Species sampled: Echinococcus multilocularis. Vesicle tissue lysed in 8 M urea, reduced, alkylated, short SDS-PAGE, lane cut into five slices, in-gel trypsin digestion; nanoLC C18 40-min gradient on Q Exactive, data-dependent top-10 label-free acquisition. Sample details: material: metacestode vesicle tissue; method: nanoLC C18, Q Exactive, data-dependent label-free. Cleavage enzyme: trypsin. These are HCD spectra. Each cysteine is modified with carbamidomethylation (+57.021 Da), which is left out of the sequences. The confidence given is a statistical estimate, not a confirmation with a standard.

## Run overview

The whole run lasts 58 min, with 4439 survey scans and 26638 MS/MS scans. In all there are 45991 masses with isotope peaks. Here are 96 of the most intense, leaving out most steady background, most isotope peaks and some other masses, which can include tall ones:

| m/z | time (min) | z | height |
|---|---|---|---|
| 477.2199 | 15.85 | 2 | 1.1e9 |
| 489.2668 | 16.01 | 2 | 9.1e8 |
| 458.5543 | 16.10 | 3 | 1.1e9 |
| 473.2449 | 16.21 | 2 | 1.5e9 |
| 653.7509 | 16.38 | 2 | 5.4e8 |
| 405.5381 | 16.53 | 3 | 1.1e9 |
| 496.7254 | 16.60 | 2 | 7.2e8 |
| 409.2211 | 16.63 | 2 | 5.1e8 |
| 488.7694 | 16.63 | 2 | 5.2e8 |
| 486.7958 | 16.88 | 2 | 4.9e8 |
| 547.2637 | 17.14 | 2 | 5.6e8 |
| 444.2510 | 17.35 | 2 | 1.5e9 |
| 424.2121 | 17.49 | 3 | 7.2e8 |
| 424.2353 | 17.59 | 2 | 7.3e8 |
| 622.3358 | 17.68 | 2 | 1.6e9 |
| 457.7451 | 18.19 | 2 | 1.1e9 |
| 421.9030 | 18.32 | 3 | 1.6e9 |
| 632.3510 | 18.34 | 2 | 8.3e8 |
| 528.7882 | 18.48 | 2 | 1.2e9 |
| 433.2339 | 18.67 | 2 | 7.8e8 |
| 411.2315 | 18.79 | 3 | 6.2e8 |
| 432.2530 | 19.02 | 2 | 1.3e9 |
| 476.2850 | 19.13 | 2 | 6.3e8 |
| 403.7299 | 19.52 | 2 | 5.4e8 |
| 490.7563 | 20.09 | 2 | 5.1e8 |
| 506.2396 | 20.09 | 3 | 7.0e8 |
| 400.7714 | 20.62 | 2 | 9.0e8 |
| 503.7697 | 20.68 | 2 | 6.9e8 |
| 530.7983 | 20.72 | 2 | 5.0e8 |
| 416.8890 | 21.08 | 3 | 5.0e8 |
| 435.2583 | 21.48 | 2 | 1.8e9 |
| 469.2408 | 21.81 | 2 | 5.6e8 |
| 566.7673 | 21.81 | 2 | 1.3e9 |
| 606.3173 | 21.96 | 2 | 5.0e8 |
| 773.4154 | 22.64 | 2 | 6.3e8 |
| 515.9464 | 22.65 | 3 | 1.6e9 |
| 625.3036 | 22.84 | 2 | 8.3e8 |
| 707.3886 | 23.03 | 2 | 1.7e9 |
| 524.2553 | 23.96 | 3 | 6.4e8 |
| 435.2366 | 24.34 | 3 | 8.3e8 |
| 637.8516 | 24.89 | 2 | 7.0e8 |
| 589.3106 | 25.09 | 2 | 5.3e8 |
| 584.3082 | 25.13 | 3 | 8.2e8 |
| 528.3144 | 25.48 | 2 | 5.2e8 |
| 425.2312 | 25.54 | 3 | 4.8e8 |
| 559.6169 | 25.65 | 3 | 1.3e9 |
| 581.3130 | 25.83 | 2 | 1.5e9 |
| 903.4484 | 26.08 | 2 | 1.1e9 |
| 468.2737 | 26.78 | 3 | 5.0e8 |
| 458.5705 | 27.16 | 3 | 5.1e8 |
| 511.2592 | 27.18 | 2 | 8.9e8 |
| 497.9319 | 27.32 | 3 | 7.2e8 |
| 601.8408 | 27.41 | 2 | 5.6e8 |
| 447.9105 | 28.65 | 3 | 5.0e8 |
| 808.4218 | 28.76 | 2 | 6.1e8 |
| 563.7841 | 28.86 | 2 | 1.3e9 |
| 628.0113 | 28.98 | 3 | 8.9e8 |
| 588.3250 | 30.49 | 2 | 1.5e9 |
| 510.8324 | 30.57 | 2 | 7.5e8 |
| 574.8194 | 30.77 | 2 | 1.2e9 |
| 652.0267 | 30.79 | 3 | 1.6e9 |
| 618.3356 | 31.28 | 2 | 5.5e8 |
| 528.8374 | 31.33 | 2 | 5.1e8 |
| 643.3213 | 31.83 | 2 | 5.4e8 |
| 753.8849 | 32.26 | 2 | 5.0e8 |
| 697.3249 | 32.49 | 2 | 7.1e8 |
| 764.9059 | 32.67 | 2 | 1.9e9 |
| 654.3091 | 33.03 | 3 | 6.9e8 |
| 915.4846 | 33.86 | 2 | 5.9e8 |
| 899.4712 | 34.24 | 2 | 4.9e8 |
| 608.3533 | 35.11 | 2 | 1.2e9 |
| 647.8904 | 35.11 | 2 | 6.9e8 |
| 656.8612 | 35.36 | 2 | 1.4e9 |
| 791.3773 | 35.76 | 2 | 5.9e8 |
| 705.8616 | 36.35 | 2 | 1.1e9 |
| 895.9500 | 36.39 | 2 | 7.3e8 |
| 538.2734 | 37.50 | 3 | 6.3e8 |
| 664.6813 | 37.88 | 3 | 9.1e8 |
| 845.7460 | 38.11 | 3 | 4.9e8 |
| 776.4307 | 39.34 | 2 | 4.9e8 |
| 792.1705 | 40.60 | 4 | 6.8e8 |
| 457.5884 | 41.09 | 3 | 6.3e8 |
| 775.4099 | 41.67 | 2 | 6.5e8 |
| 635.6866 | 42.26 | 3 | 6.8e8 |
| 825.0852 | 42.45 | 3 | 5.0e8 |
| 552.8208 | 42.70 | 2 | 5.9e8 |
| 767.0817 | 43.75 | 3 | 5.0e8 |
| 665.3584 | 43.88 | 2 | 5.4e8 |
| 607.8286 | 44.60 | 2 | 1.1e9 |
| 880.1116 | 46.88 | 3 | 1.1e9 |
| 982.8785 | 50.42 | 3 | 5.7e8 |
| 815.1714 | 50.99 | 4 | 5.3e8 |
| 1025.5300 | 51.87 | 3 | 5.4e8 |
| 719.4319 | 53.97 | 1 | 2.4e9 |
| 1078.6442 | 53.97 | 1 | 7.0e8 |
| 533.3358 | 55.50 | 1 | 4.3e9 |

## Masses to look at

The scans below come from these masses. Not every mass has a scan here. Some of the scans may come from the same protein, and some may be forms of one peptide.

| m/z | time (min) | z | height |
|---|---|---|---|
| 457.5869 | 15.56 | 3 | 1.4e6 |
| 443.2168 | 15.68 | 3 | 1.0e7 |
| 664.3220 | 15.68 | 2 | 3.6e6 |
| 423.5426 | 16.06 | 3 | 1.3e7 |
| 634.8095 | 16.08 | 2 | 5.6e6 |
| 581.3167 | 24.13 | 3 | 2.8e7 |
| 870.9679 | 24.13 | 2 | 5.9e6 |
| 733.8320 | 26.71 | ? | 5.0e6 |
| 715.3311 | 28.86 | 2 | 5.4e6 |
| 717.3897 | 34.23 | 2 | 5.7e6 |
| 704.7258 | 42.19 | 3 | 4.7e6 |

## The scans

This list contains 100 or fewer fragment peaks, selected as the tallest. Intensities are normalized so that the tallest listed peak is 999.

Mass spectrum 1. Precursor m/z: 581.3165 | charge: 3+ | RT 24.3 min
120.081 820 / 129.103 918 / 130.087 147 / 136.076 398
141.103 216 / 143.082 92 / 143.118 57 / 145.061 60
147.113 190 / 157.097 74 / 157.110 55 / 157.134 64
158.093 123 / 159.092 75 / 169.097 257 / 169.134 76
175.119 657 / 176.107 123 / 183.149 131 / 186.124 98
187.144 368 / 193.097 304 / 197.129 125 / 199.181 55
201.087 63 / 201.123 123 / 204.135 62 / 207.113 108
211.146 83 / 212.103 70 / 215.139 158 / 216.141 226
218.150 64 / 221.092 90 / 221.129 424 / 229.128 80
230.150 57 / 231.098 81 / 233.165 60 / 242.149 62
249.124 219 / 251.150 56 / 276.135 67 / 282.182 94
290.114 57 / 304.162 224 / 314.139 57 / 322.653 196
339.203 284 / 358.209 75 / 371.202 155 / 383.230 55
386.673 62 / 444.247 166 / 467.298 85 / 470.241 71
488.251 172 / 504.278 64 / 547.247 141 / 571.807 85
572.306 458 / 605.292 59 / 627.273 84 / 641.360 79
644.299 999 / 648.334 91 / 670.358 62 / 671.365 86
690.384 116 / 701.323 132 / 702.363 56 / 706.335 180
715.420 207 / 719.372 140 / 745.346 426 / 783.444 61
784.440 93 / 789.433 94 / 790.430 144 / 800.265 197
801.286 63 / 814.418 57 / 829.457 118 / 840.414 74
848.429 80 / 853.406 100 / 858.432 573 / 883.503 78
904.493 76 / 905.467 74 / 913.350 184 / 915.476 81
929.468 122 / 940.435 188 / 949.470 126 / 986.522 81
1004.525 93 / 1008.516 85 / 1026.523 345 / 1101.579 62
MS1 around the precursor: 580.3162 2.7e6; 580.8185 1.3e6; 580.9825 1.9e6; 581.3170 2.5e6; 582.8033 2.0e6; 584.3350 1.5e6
Shortlist:
1. FTKPLQPALTPNEER as its M+1 isotope	99%
Fragment annotation:
644.299 y5
120.081 imm F
175.119 y1
858.432 y7
745.346 y6
221.129 a2
1026.523 y9
339.203 internal PLQ
304.162 y2
249.124 b2
715.420 b6
322.653 y5++
547.247 y4
158.093 y1-NH3
929.468 y8
282.182 internal PAL
467.298 internal KPLQ
1008.516 y9-H2O
627.273 y5-NH3
229.128 b4-NH3++
883.503 b8
358.209 b6++
840.414 y7-H2O
314.139 y5-NH3++
383.230 internal PALT
157.110 y1-H2O

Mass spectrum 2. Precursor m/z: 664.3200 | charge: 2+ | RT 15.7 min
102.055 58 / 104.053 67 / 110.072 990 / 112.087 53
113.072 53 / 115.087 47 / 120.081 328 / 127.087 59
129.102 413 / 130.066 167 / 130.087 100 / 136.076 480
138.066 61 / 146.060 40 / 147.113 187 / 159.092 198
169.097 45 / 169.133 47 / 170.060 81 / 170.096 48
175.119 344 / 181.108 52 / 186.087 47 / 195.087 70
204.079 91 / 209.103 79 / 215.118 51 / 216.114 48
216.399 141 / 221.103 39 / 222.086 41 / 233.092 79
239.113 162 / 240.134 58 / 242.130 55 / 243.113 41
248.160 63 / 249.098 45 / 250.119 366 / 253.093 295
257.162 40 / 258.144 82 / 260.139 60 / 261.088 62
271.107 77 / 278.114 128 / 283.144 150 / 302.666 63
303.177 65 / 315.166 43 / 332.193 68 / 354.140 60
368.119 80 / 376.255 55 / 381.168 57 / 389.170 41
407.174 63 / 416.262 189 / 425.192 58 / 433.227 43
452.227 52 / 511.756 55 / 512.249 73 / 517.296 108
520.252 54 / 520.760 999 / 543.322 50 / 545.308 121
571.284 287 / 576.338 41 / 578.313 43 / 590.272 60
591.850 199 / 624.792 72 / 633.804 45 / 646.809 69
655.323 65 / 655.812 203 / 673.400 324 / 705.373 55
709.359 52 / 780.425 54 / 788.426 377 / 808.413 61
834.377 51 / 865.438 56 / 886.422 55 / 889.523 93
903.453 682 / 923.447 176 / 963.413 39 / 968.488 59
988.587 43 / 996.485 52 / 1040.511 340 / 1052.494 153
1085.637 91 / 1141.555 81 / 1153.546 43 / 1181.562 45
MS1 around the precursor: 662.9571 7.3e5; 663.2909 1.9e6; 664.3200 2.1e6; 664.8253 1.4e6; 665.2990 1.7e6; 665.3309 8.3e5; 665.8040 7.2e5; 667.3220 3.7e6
Shortlist:
1. WTHDDKELQR	90%
Fragment annotation:
520.760 y8++
110.072 imm H
903.453 y7
788.426 y6
175.119 y1
1040.511 y8
673.400 y5
253.093 internal HD
571.284 y9++
655.812 precursor-NH3++
159.092 imm W
416.262 y3
239.113 internal TH
545.308 y4
258.144 internal KE
1141.555 y9
368.119 internal HDD
512.249 y8-NH3++
303.177 y2
655.323 precursor-H2O++
260.139 a2
354.140 internal THD
240.134 internal KE-H2O
425.192 b3
102.055 imm E
886.422 y7-NH3
511.756 y8-H2O++
112.087 imm R-NH3
452.227 y7++
221.103 internal TH-H2O
Apparently also in the isolation window: NYESMEAEKTK/2 at m/z 665.30, with y1 147.113, y2 248.160, b2 278.114, y3 376.255, y5 576.338, y6 705.373, y8 923.447, y9 1052.494

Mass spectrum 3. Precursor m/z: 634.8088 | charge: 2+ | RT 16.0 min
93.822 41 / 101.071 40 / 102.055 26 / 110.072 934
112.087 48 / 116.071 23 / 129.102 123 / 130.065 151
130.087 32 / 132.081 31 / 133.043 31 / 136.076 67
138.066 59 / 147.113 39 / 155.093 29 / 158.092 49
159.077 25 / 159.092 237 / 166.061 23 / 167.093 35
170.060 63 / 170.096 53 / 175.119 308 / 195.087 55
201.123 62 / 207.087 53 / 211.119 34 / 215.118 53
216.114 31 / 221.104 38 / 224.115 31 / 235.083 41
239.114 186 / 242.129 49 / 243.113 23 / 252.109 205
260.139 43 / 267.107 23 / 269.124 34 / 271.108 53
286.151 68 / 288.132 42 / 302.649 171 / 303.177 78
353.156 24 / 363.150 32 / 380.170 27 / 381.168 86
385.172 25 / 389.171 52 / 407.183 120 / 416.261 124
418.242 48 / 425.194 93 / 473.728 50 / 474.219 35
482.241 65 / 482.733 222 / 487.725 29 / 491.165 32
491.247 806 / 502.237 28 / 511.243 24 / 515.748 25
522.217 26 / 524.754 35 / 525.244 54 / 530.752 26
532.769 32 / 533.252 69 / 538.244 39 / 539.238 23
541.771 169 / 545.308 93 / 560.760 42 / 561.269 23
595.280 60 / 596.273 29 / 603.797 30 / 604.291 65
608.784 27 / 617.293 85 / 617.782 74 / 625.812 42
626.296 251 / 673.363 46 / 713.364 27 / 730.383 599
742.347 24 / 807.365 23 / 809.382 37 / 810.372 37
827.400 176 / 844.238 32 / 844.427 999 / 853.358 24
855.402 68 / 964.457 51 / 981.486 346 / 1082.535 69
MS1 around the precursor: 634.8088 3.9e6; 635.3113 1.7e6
Shortlist:
1. WTHNGQELQR	99%
Fragment annotation:
844.427 y7
110.072 imm H
491.247 y8++
730.383 y6
981.486 y8
175.119 y1
626.296 precursor-NH3++
159.092 imm W
482.733 y8-NH3++
252.109 internal HN
239.114 internal TH
827.400 y7-NH3
541.771 y9++
416.261 y3
407.183 b3-H2O
545.308 y4
425.194 b3
303.177 y2
533.252 y9-NH3++
1082.535 y9
286.151 y2-NH3
482.241 y8-H2O++
964.457 y8-NH3
158.092 y1-NH3
112.087 imm R-NH3
673.363 y5
260.139 a2
288.132 b2
101.071 imm Q
221.104 internal TH-H2O
211.119 internal TH-CO
532.769 y9-H2O++
224.115 internal HN-CO
713.364 y6-NH3
102.055 imm E
853.358 b7
353.156 internal THN
511.243 a4
539.238 b4

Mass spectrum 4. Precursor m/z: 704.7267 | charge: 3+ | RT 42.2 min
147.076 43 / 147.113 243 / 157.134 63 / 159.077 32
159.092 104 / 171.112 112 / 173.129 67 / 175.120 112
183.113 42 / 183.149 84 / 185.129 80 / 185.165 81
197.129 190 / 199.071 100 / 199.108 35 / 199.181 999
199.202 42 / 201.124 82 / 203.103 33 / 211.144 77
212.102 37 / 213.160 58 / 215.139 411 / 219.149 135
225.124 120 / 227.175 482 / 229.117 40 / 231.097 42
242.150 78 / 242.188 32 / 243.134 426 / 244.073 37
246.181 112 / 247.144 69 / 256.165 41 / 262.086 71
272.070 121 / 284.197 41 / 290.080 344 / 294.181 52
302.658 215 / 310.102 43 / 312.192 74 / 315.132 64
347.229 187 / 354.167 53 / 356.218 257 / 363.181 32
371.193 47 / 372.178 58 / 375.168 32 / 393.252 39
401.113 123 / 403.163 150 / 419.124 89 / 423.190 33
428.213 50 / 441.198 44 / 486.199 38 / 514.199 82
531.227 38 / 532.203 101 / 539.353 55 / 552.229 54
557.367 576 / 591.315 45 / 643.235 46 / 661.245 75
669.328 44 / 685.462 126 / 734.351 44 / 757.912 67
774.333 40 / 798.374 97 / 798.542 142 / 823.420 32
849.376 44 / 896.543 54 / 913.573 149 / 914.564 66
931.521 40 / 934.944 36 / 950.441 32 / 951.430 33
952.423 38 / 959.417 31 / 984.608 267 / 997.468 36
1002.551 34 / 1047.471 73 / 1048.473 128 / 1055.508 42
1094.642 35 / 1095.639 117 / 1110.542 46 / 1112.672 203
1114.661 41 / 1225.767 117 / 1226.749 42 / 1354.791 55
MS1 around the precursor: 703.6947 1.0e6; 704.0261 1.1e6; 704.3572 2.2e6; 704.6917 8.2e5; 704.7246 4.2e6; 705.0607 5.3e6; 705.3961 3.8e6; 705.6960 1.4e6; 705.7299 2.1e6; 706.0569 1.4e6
Shortlist:
1. ILELECEIQADLKPITVK	99%
Fragment annotation:
199.181 a2
557.367 y5
227.175 b2
243.134 internal LE
215.139 internal IT
290.080 internal EC
984.608 y9
356.218 b3
147.113 y1
1112.672 y10
197.129 internal IT-H2O
347.229 y3
403.163 internal LEC
913.573 y8
798.542 y7
685.462 y6
401.113 internal ECE-H2O
272.070 internal EC-H2O
225.124 internal LE-H2O
1095.639 y10-NH3
246.181 y2
419.124 internal ECE
183.149 internal PI-CO
201.124 internal TV
242.150 internal IQ
211.144 internal PI
312.192 internal PIT
262.086 internal EC-CO
757.912 y13++
173.129 internal TV-CO
315.132 internal QAD
372.178 internal ELE
1354.791 y12
539.353 y5-H2O
896.543 y8-NH3
354.167 internal ELE-H2O
294.181 internal PIT-H2O
428.213 internal IQAD
371.193 internal EIQ
1110.542 b9-H2O
183.113 internal TV-H2O
229.117 internal DL
531.227 internal CEIQ
242.188 internal LK

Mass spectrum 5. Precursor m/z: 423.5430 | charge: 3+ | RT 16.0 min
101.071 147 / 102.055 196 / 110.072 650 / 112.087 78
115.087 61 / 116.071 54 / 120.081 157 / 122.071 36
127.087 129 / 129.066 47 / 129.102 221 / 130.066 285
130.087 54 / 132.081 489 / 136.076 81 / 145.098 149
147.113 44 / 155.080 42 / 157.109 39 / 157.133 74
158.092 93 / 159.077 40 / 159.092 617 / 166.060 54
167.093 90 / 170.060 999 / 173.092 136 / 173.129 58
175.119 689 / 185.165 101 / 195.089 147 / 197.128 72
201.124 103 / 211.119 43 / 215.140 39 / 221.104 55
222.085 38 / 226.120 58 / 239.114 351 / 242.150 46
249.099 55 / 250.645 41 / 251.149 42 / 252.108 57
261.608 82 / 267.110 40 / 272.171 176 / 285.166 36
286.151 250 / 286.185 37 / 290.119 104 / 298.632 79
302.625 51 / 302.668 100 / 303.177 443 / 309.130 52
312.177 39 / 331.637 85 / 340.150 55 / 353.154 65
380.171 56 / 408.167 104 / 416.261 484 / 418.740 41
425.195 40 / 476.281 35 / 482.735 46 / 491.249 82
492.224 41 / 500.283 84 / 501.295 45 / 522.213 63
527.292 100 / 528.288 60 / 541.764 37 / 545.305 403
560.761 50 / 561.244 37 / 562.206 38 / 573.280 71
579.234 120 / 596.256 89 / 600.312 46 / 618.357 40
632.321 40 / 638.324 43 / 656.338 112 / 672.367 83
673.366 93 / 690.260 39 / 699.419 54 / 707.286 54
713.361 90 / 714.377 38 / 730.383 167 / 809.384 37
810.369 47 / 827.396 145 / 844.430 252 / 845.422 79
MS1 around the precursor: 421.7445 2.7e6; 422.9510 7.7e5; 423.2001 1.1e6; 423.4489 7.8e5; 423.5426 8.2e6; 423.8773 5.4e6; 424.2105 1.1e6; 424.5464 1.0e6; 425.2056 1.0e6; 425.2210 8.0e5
The same neutral mass as scan 3, in a different charge state and at about the same time. Shared peaks include that scan's y2, y3, y4, y5, y6, y7, y8++ and y9++.
Shortlist:
1. WTHNGQELQR	99%
Fragment annotation:
175.119 y1
110.072 imm H
159.092 imm W
416.261 y3
303.177 y2
545.305 y4
239.114 internal TH
844.430 y7
286.151 y2-NH3
102.055 imm E
730.383 y6
101.071 imm Q
827.396 y7-NH3
579.234 b5-NH3
656.338 y5-NH3
290.119 b5-NH3++
527.292 y4-H2O
673.366 y5
158.092 y1-NH3
713.361 y6-NH3
596.256 b5
261.608 b4-NH3++
491.249 y8++
298.632 b5++
112.087 imm R-NH3
353.154 internal THN
522.213 b4-NH3
252.108 internal HN
221.104 internal TH-H2O
707.286 b6-NH3
309.130 internal HNG
242.150 internal LQ
482.735 y8-NH3++
211.119 internal TH-CO
425.195 b3
157.109 y1-H2O
541.764 y9++
285.166 y2-H2O

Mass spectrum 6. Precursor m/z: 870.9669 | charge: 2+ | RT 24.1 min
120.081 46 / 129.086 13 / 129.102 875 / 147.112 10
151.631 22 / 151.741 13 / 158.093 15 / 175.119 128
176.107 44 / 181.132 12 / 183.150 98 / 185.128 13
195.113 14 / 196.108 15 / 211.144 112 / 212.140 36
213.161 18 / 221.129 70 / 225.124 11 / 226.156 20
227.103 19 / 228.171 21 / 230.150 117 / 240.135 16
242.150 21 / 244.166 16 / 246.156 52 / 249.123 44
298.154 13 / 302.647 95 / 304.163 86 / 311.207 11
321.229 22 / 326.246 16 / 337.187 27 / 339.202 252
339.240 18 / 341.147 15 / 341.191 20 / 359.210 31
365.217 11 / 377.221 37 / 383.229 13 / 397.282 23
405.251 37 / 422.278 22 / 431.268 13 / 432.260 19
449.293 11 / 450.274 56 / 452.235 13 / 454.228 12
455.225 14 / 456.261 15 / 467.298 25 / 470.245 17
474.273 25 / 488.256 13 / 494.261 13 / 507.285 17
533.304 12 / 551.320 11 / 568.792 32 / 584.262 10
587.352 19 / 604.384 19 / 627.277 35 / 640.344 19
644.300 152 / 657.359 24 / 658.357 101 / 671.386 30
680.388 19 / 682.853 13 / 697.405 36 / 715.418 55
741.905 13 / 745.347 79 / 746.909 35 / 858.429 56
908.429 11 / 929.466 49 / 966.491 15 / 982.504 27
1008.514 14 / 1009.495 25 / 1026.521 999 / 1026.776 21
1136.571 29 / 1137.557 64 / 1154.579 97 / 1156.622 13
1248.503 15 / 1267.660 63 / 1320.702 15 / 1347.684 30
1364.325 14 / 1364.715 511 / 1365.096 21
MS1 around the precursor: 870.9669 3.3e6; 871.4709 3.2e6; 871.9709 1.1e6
Shortlist:
1. FTKPLQPALTPNEER	99%
Fragment annotation:
1026.521 y9
1364.715 y12
339.202 internal PLQ
644.300 y5
175.119 y1
230.150 internal TK
211.144 internal PL
183.150 internal PL-CO
1154.579 y10
304.163 y2
745.347 y6
221.129 a2
1137.557 y10-NH3
1267.660 y11
858.429 y7
715.418 b6
929.466 y8
120.081 imm F
249.123 b2
377.221 b3
697.405 b6-H2O
212.140 internal TK-H2O
627.277 y5-NH3
746.909 y13++
568.792 y10-H2O++
359.210 b3-H2O
1347.684 y12-NH3
1136.571 y10-H2O
467.298 internal KPLQ
474.273 b4
1009.495 y9-NH3
242.150 internal LQ
226.156 internal KP
587.352 b5
339.240 internal KPL
456.261 b4-H2O
341.147 internal PNE
158.093 y1-NH3
1008.514 y9-H2O
185.128 internal AL
383.229 internal PALT
682.853 y12++

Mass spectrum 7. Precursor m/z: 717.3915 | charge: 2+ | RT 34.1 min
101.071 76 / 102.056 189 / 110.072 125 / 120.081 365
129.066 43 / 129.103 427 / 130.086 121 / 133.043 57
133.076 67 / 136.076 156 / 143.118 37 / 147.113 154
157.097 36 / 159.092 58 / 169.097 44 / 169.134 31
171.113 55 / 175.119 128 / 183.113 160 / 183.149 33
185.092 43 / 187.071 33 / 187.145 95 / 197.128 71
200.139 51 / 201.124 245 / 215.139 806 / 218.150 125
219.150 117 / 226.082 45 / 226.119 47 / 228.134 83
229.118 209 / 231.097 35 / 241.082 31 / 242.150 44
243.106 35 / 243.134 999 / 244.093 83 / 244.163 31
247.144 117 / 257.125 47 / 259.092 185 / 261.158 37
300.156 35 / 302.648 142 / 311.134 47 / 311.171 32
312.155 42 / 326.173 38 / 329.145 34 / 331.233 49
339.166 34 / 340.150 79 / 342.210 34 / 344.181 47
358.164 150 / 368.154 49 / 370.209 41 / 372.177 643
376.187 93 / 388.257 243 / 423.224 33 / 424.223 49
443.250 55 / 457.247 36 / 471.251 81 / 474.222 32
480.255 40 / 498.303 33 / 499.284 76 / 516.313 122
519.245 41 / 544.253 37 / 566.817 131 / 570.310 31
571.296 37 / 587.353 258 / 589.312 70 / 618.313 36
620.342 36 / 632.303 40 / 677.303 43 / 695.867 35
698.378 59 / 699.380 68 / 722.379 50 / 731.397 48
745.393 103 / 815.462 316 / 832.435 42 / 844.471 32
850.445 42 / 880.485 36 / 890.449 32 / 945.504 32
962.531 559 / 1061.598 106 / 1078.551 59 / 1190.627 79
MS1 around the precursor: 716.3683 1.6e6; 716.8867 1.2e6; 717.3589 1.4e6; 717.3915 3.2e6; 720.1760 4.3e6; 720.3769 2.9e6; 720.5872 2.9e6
Shortlist:
1. LEEVFVEAQGLAK as its M+1 isotope	99%
Fragment annotation:
243.134 b2
215.139 a2
372.177 b3
962.531 y9
129.103 y1-H2O
120.081 imm F
815.462 y8
587.353 y6
201.124 y2-NH3
388.257 y4
229.118 internal EV
102.056 imm E
259.092 internal EE
147.113 y1
358.164 internal EEV
218.150 y2
516.313 y5
130.086 y1-NH3
219.150 internal VF-CO
247.144 internal VF
1061.598 y10
376.187 internal EVF
340.150 internal EEV-H2O
101.071 imm Q
499.284 y5-NH3
699.380 y7-H2O isotope
698.378 y7-H2O
171.113 internal GL
200.139 y2-H2O
331.233 y3
311.134 internal EAQ-H2O
257.125 internal AQG
344.181 a3
242.150 internal GLA
370.209 internal AQGL
143.118 internal GL-CO
618.313 b5
231.097 internal EE-CO
300.156 internal VEA
329.145 internal EAQ
945.504 y9-NH3
241.082 internal EE-H2O

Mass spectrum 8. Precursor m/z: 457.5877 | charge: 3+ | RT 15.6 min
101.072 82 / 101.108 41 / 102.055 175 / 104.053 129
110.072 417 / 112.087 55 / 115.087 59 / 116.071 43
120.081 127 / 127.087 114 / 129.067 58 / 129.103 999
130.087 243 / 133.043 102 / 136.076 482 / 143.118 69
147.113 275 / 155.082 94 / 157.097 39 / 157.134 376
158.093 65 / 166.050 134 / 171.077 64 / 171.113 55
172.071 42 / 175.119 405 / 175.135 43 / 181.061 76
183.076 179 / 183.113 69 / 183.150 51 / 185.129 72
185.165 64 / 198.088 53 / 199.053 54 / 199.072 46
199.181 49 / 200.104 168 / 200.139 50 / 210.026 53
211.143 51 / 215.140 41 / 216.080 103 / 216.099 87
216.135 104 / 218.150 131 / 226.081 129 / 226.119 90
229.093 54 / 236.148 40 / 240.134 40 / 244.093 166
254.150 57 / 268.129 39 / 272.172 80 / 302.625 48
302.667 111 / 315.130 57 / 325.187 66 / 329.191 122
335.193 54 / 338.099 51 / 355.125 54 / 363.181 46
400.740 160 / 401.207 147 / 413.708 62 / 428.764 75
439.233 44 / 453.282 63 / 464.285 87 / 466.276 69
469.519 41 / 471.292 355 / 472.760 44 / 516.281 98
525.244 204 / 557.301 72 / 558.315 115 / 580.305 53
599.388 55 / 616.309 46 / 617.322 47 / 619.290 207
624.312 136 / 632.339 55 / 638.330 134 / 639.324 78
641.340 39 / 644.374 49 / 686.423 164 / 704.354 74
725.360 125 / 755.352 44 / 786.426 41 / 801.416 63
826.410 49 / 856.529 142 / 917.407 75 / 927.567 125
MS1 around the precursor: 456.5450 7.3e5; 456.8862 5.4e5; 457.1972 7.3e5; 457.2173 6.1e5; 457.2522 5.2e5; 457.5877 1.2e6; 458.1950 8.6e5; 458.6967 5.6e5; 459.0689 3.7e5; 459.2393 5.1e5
Shortlist:
1. AQNEAGLSKPGVAK as its M+1 isotope	98%
Fragment annotation:
129.103 y1-H2O
471.292 y5
147.113 y1
130.087 y1-NH3
183.076 b2-NH3
102.055 imm E
200.104 b2
686.423 y7
856.529 y9
218.150 y2
927.567 y10
464.285 y10++
101.072 imm Q
428.764 y9++
599.388 y6
200.139 y2-H2O
101.108 imm K
236.148 y5++
641.340 y13-NH3++

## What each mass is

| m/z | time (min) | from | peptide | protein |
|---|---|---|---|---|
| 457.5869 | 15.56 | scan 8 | AQNEAGLSKPGVAK as its M+1 isotope | Titin (A0A0S4MK01) |
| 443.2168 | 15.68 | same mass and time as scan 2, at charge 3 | WTHDDKELQR | Titin (A0A0S4MK01) |
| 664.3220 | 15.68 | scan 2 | WTHDDKELQR | Titin (A0A0S4MK01) |
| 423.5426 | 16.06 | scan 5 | WTHNGQELQR | Titin (A0A0S4MK01) |
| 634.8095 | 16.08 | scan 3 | WTHNGQELQR | Titin (A0A0S4MK01) |
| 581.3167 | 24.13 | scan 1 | FTKPLQPALTPNEER as its M+1 isotope | Titin (A0A0S4MK01) |
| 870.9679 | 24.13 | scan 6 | FTKPLQPALTPNEER | Titin (A0A0S4MK01) |
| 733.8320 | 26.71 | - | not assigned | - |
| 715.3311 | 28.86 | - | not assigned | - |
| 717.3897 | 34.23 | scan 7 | LEEVFVEAQGLAK as its M+1 isotope | Titin (A0A0S4MK01) |
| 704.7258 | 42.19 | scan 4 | ILELECEIQADLKPITVK | Titin (A0A0S4MK01) |

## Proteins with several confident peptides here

- Scans 1, 2, 3, 4, 5, 6, 7 and 8: 6 peptides of Titin (A0A0S4MK01). These scans cover residues 3645-3687, 3809-3818, 3822-3834 and 7974-7987 of its 11193 residues.